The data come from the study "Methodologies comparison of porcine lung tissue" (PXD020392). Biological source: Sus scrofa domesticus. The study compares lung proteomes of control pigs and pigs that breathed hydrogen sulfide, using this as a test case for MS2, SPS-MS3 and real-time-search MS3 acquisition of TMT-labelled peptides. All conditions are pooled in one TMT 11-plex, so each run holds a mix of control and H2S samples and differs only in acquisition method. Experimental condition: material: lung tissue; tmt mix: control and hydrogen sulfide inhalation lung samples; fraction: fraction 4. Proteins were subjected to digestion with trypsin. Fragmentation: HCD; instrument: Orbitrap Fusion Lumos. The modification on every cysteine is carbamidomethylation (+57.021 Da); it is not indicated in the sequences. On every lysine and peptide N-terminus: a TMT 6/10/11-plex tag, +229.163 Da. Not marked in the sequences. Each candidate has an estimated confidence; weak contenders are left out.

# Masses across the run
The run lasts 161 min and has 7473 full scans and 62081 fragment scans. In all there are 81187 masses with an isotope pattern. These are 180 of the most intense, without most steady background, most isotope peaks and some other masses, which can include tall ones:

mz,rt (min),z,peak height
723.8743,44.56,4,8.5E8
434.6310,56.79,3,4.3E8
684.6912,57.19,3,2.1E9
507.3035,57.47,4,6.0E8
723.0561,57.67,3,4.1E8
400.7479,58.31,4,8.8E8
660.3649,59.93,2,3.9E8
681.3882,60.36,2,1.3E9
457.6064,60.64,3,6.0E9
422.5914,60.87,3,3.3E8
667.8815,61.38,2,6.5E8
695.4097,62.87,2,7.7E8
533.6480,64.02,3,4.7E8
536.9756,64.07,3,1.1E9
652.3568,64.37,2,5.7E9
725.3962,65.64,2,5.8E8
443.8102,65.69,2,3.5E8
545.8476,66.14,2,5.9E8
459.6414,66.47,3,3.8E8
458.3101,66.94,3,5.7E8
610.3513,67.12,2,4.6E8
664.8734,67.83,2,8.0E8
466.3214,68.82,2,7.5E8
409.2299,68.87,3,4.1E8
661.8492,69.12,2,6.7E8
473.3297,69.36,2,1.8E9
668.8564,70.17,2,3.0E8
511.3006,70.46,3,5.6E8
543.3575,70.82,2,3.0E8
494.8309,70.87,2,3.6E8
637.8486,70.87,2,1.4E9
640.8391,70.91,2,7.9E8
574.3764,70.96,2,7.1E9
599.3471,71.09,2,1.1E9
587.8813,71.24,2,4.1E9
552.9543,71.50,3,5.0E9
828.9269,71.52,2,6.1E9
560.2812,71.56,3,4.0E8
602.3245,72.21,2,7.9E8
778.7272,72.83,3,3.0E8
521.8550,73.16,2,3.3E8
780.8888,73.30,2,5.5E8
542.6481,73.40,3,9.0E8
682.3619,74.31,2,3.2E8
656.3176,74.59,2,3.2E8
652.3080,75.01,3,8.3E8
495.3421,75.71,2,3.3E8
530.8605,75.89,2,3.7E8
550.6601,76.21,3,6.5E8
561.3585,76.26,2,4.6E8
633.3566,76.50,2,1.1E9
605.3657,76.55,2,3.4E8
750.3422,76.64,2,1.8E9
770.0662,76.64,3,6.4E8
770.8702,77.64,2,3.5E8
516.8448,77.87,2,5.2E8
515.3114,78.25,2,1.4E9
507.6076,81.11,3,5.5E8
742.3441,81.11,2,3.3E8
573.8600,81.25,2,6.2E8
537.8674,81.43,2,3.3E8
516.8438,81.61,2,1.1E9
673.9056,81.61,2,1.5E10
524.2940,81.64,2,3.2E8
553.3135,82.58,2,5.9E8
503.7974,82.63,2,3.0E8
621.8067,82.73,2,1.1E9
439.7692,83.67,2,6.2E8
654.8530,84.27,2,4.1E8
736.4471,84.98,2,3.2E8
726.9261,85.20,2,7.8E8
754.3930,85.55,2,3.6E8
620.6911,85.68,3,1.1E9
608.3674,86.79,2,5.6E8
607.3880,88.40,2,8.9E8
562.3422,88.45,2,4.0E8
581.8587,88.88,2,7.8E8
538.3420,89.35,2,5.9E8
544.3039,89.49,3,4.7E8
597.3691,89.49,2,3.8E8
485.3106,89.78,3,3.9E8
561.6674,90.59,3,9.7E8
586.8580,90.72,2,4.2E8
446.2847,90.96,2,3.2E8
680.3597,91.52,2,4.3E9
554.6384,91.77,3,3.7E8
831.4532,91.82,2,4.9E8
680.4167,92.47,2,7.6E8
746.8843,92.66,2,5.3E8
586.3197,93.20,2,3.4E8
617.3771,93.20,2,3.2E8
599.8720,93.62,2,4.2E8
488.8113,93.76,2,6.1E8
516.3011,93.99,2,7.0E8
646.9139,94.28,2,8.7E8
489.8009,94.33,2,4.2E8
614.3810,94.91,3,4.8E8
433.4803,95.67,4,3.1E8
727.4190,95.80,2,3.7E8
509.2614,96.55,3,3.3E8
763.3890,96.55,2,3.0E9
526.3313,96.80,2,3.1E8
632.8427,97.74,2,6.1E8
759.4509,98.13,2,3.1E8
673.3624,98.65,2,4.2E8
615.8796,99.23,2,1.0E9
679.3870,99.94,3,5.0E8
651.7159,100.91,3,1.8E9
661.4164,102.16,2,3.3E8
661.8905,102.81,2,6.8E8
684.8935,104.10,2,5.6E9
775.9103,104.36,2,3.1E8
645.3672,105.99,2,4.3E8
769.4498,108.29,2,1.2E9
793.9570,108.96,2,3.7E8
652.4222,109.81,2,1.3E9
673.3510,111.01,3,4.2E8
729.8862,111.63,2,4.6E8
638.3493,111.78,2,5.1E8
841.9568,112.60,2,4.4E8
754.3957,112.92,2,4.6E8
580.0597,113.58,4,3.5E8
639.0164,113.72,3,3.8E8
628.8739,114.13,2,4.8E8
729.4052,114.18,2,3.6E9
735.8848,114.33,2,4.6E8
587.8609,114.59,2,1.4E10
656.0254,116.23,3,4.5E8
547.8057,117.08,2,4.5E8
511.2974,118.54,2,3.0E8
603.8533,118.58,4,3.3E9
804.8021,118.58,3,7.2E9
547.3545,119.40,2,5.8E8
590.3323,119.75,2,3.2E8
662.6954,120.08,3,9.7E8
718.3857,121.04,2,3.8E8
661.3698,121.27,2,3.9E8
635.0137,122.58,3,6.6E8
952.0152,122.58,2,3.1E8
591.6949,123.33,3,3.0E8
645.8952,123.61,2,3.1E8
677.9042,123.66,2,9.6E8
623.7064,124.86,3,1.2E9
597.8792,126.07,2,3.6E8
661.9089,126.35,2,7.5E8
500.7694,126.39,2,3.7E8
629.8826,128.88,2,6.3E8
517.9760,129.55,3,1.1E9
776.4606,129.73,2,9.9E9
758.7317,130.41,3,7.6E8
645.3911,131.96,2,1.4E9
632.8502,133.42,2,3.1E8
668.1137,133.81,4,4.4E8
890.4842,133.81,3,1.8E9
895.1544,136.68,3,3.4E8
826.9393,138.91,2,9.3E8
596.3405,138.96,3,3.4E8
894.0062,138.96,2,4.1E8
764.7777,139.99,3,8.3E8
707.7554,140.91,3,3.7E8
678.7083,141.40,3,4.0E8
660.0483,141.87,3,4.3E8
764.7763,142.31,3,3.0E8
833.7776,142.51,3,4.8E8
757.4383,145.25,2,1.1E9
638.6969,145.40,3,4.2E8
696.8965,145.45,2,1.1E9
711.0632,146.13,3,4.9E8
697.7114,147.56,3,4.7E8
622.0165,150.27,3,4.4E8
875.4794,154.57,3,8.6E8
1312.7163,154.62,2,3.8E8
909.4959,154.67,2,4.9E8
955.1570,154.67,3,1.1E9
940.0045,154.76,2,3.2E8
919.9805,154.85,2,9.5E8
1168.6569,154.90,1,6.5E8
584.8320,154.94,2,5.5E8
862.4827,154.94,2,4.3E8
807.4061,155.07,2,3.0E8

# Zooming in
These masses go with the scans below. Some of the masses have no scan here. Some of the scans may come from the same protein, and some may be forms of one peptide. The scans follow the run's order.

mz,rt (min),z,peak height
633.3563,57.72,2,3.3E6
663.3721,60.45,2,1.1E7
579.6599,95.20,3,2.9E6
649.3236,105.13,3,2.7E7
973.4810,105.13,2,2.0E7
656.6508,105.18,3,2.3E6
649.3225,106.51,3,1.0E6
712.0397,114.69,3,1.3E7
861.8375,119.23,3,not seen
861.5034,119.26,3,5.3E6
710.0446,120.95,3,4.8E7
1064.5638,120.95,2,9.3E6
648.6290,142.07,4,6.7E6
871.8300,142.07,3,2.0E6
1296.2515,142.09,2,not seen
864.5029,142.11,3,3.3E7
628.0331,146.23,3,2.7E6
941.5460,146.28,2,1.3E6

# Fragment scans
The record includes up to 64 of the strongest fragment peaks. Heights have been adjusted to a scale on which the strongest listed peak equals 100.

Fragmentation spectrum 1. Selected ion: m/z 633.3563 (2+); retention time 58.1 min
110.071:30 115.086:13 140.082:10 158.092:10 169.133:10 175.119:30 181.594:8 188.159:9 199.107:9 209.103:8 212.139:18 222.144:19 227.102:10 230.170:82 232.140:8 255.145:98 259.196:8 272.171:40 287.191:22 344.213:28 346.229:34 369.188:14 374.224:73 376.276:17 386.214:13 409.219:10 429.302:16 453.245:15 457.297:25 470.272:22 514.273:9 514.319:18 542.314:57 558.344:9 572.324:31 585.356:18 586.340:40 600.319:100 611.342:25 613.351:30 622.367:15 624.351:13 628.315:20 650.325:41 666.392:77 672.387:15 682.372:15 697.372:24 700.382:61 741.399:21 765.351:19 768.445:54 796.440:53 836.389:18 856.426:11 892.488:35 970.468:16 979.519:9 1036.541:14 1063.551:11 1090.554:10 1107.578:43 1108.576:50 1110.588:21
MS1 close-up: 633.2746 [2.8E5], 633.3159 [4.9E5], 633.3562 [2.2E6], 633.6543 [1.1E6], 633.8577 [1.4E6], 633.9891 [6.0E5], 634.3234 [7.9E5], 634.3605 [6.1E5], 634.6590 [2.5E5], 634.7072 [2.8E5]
Best match: GSPEPVPTPR 0.99
From: Formin homology 2 domain containing 1 (FHOD1, A0A8W4F971)
Peak labels: 158.092: y1-NH3, 175.119: y1, 230.170: cleaved tag, 255.145: y2-NH3, 259.196: a1, 272.171: y2, 287.191: b1, 346.229: a2, 374.224: b2, 453.245: y4-NH3, 470.272: y4, 572.324: a4, 600.319: b4, 624.351: precursor-H2O++, 666.392: y6, 697.372: b5, 768.445: a6, 796.440: b6, 892.488: y8, 979.519: y9
Probable co-eluting peptide: GSPAASTQNDLNQGGPR, charge 3, m/z 633.65; its peaks: 386.214: y4, 514.273: y5, 542.314: b4, 613.351: b5, 628.315: y6, 700.382: b6, 741.399: y7, 856.426: y8, 970.468: y9

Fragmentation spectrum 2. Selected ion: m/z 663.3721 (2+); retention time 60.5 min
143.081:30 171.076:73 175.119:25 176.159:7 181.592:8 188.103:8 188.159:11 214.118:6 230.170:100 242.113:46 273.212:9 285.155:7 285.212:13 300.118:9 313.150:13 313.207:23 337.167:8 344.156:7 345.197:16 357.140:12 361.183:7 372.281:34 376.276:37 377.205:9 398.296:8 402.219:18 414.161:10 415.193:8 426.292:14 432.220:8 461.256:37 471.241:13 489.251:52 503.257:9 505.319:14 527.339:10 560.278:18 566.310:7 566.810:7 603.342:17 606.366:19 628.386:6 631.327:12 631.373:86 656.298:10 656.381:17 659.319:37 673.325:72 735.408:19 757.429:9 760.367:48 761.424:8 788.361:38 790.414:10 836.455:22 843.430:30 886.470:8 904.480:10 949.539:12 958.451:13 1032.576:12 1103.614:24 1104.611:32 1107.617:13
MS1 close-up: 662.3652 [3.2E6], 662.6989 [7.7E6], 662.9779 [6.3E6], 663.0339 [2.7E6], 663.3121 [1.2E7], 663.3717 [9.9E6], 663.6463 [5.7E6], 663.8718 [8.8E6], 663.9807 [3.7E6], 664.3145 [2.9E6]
Best match: M(+15.99)ITETEK 0.90
From: Formin homology 2 domain containing 1 (FHOD1, A0A8W4F971)
Peak labels: 230.170: cleaved tag, 376.276: y1, 377.205: b1, 426.292: b2-CH4SO, 505.319: y2, 527.339: b3-CH4SO, 606.366: y3, 631.373: precursor-CH4SO++, 656.381: b4-CH4SO, 735.408: y4, 757.429: b5-CH4SO, 836.455: y5, 886.470: b6-CH4SO, 949.539: y6

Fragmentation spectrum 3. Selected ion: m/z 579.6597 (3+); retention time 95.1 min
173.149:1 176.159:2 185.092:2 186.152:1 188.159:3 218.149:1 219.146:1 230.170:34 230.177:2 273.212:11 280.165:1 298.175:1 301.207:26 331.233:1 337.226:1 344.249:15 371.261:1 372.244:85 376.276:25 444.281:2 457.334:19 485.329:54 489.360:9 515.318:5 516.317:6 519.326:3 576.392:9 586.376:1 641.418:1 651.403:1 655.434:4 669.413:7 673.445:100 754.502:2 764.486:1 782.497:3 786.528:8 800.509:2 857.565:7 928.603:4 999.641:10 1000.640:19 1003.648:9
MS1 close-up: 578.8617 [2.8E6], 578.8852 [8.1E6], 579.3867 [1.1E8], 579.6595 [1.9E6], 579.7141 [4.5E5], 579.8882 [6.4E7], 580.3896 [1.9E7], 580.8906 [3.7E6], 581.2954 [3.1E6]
Best match: unassigned
Some peaks fit a peptide that may have been co-isolated: AAIPSIK, charge 2, m/z 579.39; its peaks: 372.244: b2, 376.276: y1, 485.329: b3, 489.360: y2, 576.392: y3, 669.413: b5, 673.445: y4, 782.497: b6, 786.528: y5, 857.565: y6

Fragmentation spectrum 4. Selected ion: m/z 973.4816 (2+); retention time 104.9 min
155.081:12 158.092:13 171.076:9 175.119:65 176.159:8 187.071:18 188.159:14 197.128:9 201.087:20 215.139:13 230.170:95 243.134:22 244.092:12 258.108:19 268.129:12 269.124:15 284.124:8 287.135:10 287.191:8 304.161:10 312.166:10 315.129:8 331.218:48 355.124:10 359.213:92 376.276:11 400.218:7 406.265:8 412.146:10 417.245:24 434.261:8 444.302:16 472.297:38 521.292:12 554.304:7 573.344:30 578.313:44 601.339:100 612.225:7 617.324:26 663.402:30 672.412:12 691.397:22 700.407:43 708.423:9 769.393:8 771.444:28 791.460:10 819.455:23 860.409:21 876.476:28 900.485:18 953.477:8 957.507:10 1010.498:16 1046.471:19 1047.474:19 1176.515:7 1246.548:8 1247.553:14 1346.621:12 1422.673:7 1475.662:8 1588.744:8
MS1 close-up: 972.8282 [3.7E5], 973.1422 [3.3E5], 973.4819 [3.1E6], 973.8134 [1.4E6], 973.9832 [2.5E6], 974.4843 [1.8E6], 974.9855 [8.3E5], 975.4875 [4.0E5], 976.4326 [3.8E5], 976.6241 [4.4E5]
Best match: ELEVAEGEGGEAELER 0.99
From: Hsp90 co-chaperone Cdc37 (CDC37, A0A8D0TK45)
Peak labels: 158.092: y1-NH3, 175.119: y1, 187.071: internal-EG, 201.087: internal-AE, 215.139: internal-LE-CO, 230.170: cleaved tag, 243.134: internal-LE, 244.092: internal-GEG, 258.108: internal-AEG, 287.135: y2-NH3, 304.161: y2, 315.129: internal-GGEA, 331.218: a1, 359.213: b1, 400.218: y3-NH3, 417.245: y3, 444.302: a2, 472.297: b2, 573.344: a3, 601.339: b3, 617.324: y5, 672.412: a4, 700.407: b4, 771.444: b5, 860.409: y8, 900.485: b6, 957.507: b7, 1046.471: y10, 1047.474: y10 iso1, 1246.548: y12

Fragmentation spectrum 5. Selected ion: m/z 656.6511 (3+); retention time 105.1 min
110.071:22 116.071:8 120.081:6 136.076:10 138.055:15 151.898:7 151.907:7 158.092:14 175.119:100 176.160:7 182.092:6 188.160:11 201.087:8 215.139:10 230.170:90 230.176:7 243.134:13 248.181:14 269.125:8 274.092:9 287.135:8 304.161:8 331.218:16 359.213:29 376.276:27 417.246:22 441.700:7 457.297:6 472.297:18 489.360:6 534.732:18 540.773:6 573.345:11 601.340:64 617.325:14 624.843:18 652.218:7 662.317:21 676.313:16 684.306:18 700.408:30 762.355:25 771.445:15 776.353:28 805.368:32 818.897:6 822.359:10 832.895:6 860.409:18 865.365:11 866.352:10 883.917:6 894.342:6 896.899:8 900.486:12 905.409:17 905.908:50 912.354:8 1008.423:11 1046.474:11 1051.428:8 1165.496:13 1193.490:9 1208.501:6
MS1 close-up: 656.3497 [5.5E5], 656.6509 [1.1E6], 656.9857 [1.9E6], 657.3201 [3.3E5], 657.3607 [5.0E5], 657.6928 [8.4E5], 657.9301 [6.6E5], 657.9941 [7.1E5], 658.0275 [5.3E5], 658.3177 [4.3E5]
Against scan 4, this peptide measures about 21.98 Da heavier. Shared peaks include that scan's b4, b5, b6, y1, y2, y3, y5 and y8.
Best match: ELEVAEGEGGEAELER, carrying a sodium ion in place of a proton (+21.982 Da) at an undetermined site 0.90
From: Hsp90 co-chaperone Cdc37 (CDC37, A0A8D0TK45)
Peak labels: 158.092: y1-NH3, 175.119: y1, 201.087: internal-AE, 215.139: internal-LE-CO, 230.170: cleaved tag, 243.134: internal-LE, 287.135: y2-NH3, 304.161: y2, 331.218: a1, 359.213: b1, 417.246: y3, 472.297: b2, 534.732: y10++, 573.345: a3, 601.340: b3, 617.325: y5, 684.306: y13++, 700.408: b4, 771.445: b5, 805.368: y15++, 860.409: y8, 900.486: b6, 1051.428: y10-NH3

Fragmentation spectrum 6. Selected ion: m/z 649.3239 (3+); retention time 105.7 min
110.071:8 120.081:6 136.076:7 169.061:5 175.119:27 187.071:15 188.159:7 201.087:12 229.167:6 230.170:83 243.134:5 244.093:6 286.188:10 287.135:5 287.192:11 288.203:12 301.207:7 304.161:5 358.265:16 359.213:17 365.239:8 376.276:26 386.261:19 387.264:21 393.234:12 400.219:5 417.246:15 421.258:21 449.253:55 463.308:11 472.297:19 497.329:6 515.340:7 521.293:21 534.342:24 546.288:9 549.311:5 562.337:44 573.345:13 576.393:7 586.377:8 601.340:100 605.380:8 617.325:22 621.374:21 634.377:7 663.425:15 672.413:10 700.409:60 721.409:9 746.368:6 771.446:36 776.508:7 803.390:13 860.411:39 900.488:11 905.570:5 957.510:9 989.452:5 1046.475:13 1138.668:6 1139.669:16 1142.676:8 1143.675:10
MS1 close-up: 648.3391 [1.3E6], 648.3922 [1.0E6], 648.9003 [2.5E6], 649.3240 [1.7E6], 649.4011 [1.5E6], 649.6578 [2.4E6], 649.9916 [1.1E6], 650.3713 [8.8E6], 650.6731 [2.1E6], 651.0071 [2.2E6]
The same neutral mass as scan 4, at another charge. The peaks in common include that scan's b6, b7, y1, y2, y3, y5, y8 and y10.
Best match: ELEVAEGEGGEAELER 0.99
From: Hsp90 co-chaperone Cdc37 (CDC37, A0A8D0TK45)
Peak labels: 169.061: internal-EG-H2O, 175.119: y1, 187.071: internal-EG, 201.087: internal-AE, 230.170: cleaved tag, 243.134: internal-LE, 244.093: internal-GEG, 287.135: y2-NH3, 304.161: y2, 359.213: b1, 400.219: y3-NH3, 417.246: y3, 472.297: b2, 546.288: y4, 573.345: a3, 601.340: b3, 617.325: y5, 672.413: a4, 700.409: b4, 746.368: y6, 771.446: b5, 803.390: y7, 860.411: y8, 900.488: b6, 957.510: b7, 989.452: y9, 1046.475: y10
Probable co-eluting peptide: YQISLSK, charge 2, m/z 648.90; its peaks: 376.276: y1, 463.308: y2, 521.293: b2, 576.393: y3, 634.377: b3, 663.425: y4, 721.409: b4, 776.508: y5

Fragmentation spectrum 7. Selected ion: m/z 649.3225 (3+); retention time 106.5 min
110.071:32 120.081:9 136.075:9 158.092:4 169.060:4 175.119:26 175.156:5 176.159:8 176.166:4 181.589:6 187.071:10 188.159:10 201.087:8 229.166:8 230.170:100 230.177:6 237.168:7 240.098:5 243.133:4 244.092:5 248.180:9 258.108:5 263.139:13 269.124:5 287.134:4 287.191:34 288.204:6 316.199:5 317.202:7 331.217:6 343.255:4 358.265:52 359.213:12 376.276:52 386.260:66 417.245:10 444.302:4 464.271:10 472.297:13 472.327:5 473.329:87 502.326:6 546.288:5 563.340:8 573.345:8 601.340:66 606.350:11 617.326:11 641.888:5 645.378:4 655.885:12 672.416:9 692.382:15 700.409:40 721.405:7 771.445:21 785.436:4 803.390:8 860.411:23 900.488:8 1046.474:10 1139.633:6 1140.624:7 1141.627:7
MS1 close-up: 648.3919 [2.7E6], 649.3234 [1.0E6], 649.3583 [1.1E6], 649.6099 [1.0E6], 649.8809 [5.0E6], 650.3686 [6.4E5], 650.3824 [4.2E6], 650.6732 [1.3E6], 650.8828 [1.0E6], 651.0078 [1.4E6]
The same neutral mass as scan 4, at another charge, but 2 min later. Recurring here: that scan's b4, b5, b6, y1, y3, y5, y8 and y10.
Best match: ELEVAEGEGGEAELER 0.99
From: Hsp90 co-chaperone Cdc37 (CDC37, A0A8D0TK45)
Peak labels: 158.092: y1-NH3, 175.119: y1, 230.170: cleaved tag, 240.098: internal-AEG-H2O, 244.092: internal-GEG, 258.108: internal-AEG, 287.134: y2-NH3, 331.217: a1, 359.213: b1, 417.245: y3, 444.302: a2, 472.297: b2, 546.288: y4, 573.345: a3, 601.340: b3, 617.326: y5, 672.416: a4, 700.409: b4, 771.445: b5, 803.390: y7, 860.411: y8, 900.488: b6, 1046.474: y10

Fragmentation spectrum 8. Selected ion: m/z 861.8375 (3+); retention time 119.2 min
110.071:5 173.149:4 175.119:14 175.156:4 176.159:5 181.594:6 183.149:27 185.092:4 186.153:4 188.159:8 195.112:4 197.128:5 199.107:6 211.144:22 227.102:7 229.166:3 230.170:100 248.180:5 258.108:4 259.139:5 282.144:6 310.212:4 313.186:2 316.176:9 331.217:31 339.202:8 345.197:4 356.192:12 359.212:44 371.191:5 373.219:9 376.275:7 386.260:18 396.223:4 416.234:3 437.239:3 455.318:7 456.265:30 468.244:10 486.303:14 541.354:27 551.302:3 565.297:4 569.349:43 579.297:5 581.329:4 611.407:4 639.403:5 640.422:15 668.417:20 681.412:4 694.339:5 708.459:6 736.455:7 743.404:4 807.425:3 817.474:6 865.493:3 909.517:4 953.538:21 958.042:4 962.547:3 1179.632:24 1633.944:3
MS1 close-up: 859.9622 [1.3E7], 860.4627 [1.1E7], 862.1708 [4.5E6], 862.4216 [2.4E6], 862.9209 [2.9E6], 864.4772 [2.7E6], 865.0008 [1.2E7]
Best match: EPLVPPSPKPEPIQELPTR picked at isotope +1 0.99
From: Formin homology 2 domain containing 1 (FHOD1, A0A8W4F971)
Peak labels: 175.119: y1, 183.149: internal-PL-CO, 185.092: internal-PS, 195.112: internal-PP, 197.128: internal-VP, 199.107: internal-PT, 211.144: internal-PL, 227.102: internal-PE, 230.170: cleaved tag, 258.108: internal-QE, 259.139: y2-NH3, 282.144: internal-PPS, 310.212: internal-PLV, 331.217: a1, 339.202: internal-PIQ, 356.192: y3-NH3, 359.212: b1, 371.191: internal-IQE, 373.219: y3, 437.239: internal-PEPI, 455.318: internal-PK, 456.265: b2, 468.244: internal-EPIQ, 486.303: y4, 541.354: a3, 565.297: internal-PEPIQ, 569.349: b3, 581.329: internal-PIQEL, 639.403: internal-PSPK, 640.422: a4, 668.417: b4, 681.412: internal-PKPE, 694.339: internal-PEPIQE, 736.455: internal-PPSPK, 743.404: y6, 817.474: y12++, 865.493: internal-PSPKPE, 909.517: y14++, 953.538: y8, 958.042: y15++, 1179.632: y10, 1633.944: y12

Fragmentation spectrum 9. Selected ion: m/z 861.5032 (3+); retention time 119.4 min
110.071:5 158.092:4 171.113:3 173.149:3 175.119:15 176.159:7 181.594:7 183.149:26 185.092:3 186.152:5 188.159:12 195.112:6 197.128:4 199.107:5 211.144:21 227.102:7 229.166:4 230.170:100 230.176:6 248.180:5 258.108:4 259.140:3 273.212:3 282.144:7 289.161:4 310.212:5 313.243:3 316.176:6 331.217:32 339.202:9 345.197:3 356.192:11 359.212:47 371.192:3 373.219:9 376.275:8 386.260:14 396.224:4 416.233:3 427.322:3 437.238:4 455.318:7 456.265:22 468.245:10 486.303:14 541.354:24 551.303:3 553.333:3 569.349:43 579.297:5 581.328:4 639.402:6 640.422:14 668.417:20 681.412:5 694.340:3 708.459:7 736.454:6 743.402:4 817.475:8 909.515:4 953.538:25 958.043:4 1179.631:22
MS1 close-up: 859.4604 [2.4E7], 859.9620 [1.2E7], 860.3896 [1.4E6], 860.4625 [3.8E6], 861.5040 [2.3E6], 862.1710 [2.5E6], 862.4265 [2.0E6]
Best match: EPLVPPSPKPEPIQELPTR 0.99
From: Formin homology 2 domain containing 1 (FHOD1, A0A8W4F971)
Peak labels: 158.092: y1-NH3, 171.113: internal-PT-CO, 175.119: y1, 183.149: internal-PL-CO, 185.092: internal-PS, 195.112: internal-PP, 197.128: internal-VP, 199.107: internal-PT, 211.144: internal-PL, 227.102: internal-PE, 230.170: cleaved tag, 258.108: internal-QE, 259.140: y2-NH3, 282.144: internal-PPS, 310.212: internal-PLV, 331.217: a1, 339.202: internal-PIQ, 356.192: y3-NH3, 359.212: b1, 371.192: internal-IQE, 373.219: y3, 427.322: internal-PK-CO, 437.238: internal-PEPI, 455.318: internal-PK, 456.265: b2, 468.245: internal-EPIQ, 486.303: y4, 541.354: a3, 569.349: b3, 581.328: internal-PIQEL, 639.402: internal-PSPK, 640.422: a4, 668.417: b4, 681.412: internal-PKPE, 694.340: internal-PEPIQE, 736.454: internal-PPSPK, 743.402: y6, 817.475: y12++, 909.515: y14++, 953.538: y8, 958.043: y15++, 1179.631: y10

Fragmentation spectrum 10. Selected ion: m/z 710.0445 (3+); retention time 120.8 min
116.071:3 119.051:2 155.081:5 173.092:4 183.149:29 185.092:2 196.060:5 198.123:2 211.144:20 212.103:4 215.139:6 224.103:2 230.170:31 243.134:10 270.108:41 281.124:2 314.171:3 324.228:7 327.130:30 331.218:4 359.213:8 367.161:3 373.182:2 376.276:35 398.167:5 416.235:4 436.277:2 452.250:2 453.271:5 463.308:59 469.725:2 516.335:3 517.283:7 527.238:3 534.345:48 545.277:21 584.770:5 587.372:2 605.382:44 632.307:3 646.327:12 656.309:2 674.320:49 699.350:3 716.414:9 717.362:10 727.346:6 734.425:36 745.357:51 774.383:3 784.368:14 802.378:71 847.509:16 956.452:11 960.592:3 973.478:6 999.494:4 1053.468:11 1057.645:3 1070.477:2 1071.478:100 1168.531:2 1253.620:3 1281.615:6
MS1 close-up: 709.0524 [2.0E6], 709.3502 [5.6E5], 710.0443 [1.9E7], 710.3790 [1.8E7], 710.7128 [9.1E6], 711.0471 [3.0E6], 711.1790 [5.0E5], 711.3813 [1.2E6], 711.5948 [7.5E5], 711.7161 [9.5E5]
Best match: EGEEAGPGDPLLEAASK 0.99
From: Hsp90 co-chaperone Cdc37 (CDC37, A0A8D0TK45)
Peak labels: 155.081: internal-GP, 183.149: internal-PL-CO, 211.144: internal-PL, 212.103: internal-GPG, 215.139: internal-LE-CO, 230.170: cleaved tag, 243.134: internal-LE, 270.108: internal-PGD, 314.171: internal-LEA, 324.228: internal-PLL, 327.130: internal-GPGD, 331.218: a1, 359.213: b1, 367.161: internal-PGDP, 376.276: y1, 416.235: b2, 453.271: internal-PLLE, 463.308: y2, 516.335: y3-H2O, 517.283: a3, 534.345: y3, 545.277: b3, 587.372: y4-H2O, 605.382: y4, 646.327: a4, 656.309: b4-H2O, 674.320: b4, 716.414: y5-H2O, 717.362: a5, 727.346: b5-H2O, 734.425: y5, 745.357: b5, 774.383: a6, 784.368: b6-H2O, 802.378: b6, 847.509: y6, 956.452: b8, 960.592: y7, 1053.468: b9-H2O, 1057.645: y8, 1071.478: b9, 1168.531: b10, 1253.620: a11, 1281.615: b11

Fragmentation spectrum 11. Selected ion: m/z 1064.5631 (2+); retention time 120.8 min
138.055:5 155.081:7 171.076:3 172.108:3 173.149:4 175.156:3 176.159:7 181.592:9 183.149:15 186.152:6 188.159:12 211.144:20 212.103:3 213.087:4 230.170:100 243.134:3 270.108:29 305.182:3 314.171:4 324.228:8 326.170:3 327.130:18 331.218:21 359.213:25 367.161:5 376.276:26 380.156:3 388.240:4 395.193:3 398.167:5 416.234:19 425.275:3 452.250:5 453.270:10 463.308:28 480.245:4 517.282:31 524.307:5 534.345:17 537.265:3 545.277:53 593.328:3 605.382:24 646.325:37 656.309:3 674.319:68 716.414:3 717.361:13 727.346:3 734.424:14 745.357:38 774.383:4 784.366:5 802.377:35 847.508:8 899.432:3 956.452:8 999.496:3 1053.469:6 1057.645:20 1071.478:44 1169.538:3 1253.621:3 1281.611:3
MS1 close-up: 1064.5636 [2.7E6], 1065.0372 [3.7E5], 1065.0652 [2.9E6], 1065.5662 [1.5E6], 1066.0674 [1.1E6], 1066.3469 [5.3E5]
Same neutral mass as scan 10, at another charge and at about the same time. Recurring here: that scan's b11, y1, y2, y3, y4, y5, y6 and y8.
Best match: EGEEAGPGDPLLEAASK 0.99
From: Hsp90 co-chaperone Cdc37 (CDC37, A0A8D0TK45)
Peak labels: 155.081: internal-GP, 183.149: internal-PL-CO, 211.144: internal-PL, 212.103: internal-GPG, 213.087: internal-DP, 230.170: cleaved tag, 243.134: internal-LE, 270.108: internal-PGD, 314.171: internal-LEA, 324.228: internal-PLL, 326.170: internal-DPL, 327.130: internal-GPGD, 331.218: a1, 359.213: b1, 367.161: internal-PGDP, 376.276: y1, 388.240: a2, 416.234: b2, 453.270: internal-PLLE, 463.308: y2, 480.245: internal-PGDPL, 517.282: a3, 524.307: internal-PLLEA, 534.345: y3, 545.277: b3, 593.328: internal-PGDPLL, 605.382: y4, 646.325: a4, 656.309: b4-H2O, 674.319: b4, 716.414: y5-H2O, 717.361: a5, 727.346: b5-H2O, 734.424: y5, 745.357: b5, 774.383: a6, 784.366: b6-H2O, 802.377: b6, 847.508: y6, 899.432: b7, 956.452: b8, 1053.469: b9-H2O, 1057.645: y8, 1071.478: b9, 1253.621: a11, 1281.611: b11

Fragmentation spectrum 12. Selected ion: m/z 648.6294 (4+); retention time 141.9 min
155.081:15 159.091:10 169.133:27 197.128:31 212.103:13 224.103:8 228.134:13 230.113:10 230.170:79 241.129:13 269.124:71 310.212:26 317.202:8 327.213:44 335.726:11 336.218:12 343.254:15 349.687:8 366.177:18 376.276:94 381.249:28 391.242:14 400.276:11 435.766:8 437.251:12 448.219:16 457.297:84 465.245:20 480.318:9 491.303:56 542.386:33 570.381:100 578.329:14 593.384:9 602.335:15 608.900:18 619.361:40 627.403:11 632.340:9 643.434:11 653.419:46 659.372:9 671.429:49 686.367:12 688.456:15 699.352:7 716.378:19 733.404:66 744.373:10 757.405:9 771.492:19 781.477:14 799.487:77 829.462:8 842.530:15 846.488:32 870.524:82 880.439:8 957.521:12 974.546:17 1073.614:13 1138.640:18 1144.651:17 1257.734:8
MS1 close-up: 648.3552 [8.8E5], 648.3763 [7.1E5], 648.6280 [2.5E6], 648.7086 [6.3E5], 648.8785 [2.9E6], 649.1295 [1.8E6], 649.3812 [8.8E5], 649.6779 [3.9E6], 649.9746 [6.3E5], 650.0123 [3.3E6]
Best match: LGGLTQAPGNPVLAVQINQDK 0.99
From: Splicing factor U2AF subunit (U2AF2, A0A481APG3)
Peak labels: 155.081: internal-PG, 169.133: internal-PV-CO, 197.128: internal-PV, 212.103: internal-NP, 228.134: internal-VQ, 230.113: internal-TQ, 230.170: cleaved tag, 269.124: internal-PGN, 310.212: internal-PVL, 343.254: b1, 366.177: internal-PGNP, 376.276: y1, 381.249: internal-PVLA, 400.276: b2, 457.297: b3, 465.245: internal-PGNPV, 480.318: internal-PVLAV, 491.303: y2, 542.386: a4, 570.381: b4, 578.329: internal-PGNPVL, 602.335: y3-NH3, 619.361: y3, 643.434: a5, 653.419: b5-H2O, 671.429: b5, 716.378: y4-NH3, 733.404: y4, 771.492: a6, 781.477: b6-H2O, 799.487: b6, 829.462: y5-NH3, 842.530: a7, 846.488: y5, 870.524: b7, 957.521: y6-NH3, 974.546: y6, 1073.614: y7, 1138.640: b10, 1144.651: y8, 1257.734: y9

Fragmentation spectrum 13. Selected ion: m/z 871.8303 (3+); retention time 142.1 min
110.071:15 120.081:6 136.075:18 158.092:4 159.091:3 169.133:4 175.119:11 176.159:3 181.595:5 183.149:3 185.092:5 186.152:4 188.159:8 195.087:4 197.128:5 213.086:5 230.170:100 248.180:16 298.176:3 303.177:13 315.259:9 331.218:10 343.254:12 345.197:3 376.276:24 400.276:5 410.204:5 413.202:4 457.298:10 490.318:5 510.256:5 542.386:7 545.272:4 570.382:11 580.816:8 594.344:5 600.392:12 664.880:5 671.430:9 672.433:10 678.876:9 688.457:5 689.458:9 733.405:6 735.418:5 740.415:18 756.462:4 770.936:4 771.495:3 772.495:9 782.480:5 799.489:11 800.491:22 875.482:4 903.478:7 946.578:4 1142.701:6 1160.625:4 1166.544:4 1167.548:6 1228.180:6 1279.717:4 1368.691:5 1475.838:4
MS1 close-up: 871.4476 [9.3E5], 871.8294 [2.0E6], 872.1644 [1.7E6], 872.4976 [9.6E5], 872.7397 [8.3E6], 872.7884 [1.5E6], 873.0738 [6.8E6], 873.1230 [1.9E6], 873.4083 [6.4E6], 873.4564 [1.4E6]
Best match: LGGLTQAPGNPVLAVQINQDK with a sodium ion in place of a proton (+21.982 Da); the site is not settled 0.40; or something else 0.60
From: Splicing factor U2AF subunit (U2AF2, A0A481APG3), if the peptide is right
Peak labels: 230.170: cleaved tag, 315.259: a1, 343.254: b1, 376.276: y1, 400.276: b2, 457.298: b3, 542.386: a4, 570.382: b4, 671.430: b5, 771.495: a6, 799.489: b6, 1279.717: y9, 1475.838: y11

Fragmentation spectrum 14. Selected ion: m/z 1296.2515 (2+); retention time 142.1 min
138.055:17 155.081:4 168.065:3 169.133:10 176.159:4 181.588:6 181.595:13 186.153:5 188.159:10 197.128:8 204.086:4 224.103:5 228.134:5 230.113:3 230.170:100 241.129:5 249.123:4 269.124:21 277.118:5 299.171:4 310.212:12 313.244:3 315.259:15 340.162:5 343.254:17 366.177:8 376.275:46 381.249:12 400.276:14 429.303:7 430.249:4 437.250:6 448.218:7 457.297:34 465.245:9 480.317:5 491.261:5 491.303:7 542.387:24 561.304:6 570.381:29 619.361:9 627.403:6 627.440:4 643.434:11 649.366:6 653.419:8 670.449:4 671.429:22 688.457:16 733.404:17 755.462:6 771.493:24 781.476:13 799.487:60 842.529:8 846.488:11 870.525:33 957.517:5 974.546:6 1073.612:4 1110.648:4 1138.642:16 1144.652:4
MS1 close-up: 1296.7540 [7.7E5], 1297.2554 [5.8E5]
The same neutral mass as scan 12, in a different charge state and at about the same time. The peaks in common include that scan's y1, y2, y3, y4, y5, y6, y7 and y8.
Best match: LGGLTQAPGNPVLAVQINQDK 0.99
From: Splicing factor U2AF subunit (U2AF2, A0A481APG3)
Peak labels: 155.081: internal-PG, 169.133: internal-PV-CO, 197.128: internal-PV, 228.134: internal-VQ, 230.113: internal-TQ, 230.170: cleaved tag, 269.124: internal-PGN, 299.171: internal-AVQ, 310.212: internal-PVL, 315.259: a1, 340.162: internal-APGN, 343.254: b1, 366.177: internal-PGNP, 376.275: y1, 381.249: internal-PVLA, 400.276: b2, 429.303: a3, 457.297: b3, 465.245: internal-PGNPV, 480.317: internal-PVLAV, 491.303: y2, 542.387: a4, 570.381: b4, 619.361: y3, 643.434: a5, 653.419: b5-H2O, 671.429: b5, 733.404: y4, 771.493: a6, 781.476: b6-H2O, 799.487: b6, 842.529: a7, 846.488: y5, 870.525: b7, 957.517: y6-NH3, 974.546: y6, 1073.612: y7, 1110.648: a10, 1138.642: b10, 1144.652: y8

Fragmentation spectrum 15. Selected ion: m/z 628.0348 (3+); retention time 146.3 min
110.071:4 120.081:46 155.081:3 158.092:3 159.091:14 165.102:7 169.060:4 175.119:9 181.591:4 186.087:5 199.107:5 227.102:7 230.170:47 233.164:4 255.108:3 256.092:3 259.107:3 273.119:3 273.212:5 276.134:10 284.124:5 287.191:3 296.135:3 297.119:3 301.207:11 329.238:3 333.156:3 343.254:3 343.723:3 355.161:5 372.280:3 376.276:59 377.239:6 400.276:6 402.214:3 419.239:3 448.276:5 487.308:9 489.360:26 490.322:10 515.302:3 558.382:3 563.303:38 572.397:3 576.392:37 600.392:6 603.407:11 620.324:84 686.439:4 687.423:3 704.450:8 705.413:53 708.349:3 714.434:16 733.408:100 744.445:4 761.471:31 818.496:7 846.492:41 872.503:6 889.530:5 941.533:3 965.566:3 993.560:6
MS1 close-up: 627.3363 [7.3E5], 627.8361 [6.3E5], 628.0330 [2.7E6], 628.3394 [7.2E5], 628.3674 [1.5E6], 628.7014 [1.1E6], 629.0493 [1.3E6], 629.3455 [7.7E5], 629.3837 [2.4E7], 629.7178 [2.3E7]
Best match: AFDGIIFQGQSLK 0.99
From: Splicing factor U2AF subunit (U2AF2, A0A481APG3)
Peak labels: 120.081: F immonium, 158.092: internal-QG-CO, 186.087: internal-QG, 230.170: cleaved tag, 255.108: internal-GQS-H2O, 273.119: internal-GQS, 273.212: a1, 276.134: internal-FQ, 301.207: b1, 333.156: internal-FQG, 343.723: y4-H2O++, 376.276: y1, 448.276: b2, 489.360: y2, 558.382: y3-H2O, 563.303: b3, 576.392: y3, 620.324: b4, 686.439: y4-H2O, 687.423: y4-NH3, 704.450: y4, 705.413: a5, 733.408: b5, 744.445: y5-NH3, 761.471: y5, 818.496: a6, 846.492: b6, 872.503: y6-NH3, 889.530: y6, 965.566: a7, 993.560: b7

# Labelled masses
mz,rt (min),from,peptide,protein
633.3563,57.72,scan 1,GSPEPVPTPR,FHOD1
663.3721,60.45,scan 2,M(+15.99)ITETEK,FHOD1
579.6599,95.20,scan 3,unlabelled,-
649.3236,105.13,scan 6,ELEVAEGEGGEAELER,CDC37
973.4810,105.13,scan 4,ELEVAEGEGGEAELER,CDC37
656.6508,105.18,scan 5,ELEVAEGEGGEAELER with a sodium ion in place of a proton (+21.982 Da); the site is not settled,CDC37
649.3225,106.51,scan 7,ELEVAEGEGGEAELER,CDC37
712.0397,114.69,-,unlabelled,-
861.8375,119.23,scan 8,EPLVPPSPKPEPIQELPTR picked at isotope +1,FHOD1
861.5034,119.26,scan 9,EPLVPPSPKPEPIQELPTR,FHOD1
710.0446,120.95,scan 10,EGEEAGPGDPLLEAASK,CDC37
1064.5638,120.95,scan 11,EGEEAGPGDPLLEAASK,CDC37
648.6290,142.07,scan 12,LGGLTQAPGNPVLAVQINQDK,U2AF2
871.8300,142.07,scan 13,"LGGLTQAPGNPVLAVQINQDK plus a sodium ion in place of a proton (+21.982 Da), site not determined (only a guess)","U2AF2, if the peptide is right"
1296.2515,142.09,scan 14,LGGLTQAPGNPVLAVQINQDK,U2AF2
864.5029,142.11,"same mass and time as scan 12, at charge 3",LGGLTQAPGNPVLAVQINQDK,U2AF2
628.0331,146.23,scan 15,AFDGIIFQGQSLK,U2AF2
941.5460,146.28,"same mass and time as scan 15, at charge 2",AFDGIIFQGQSLK,U2AF2

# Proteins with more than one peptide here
- Scans 1, 2, 8 and 9: 3 peptides of Formin homology 2 domain containing 1 (FHOD1, A0A8W4F971). These scans cover residues 507-516, 539-557 and 1034-1040 of its 1185 residues.
- Scans 4, 5, 6, 7, 10 and 11: 2 peptides of Hsp90 co-chaperone Cdc37 (CDC37, A0A8D0TK45). These scans cover residues 70-85 and 355-371 of its 380 residues.
- Scans 12, 14 and 15: 2 peptides of Splicing factor U2AF subunit (U2AF2, A0A481APG3). These scans cover residues 175-195 and 213-225 of its 475 residues. Scan 13 may belong here too.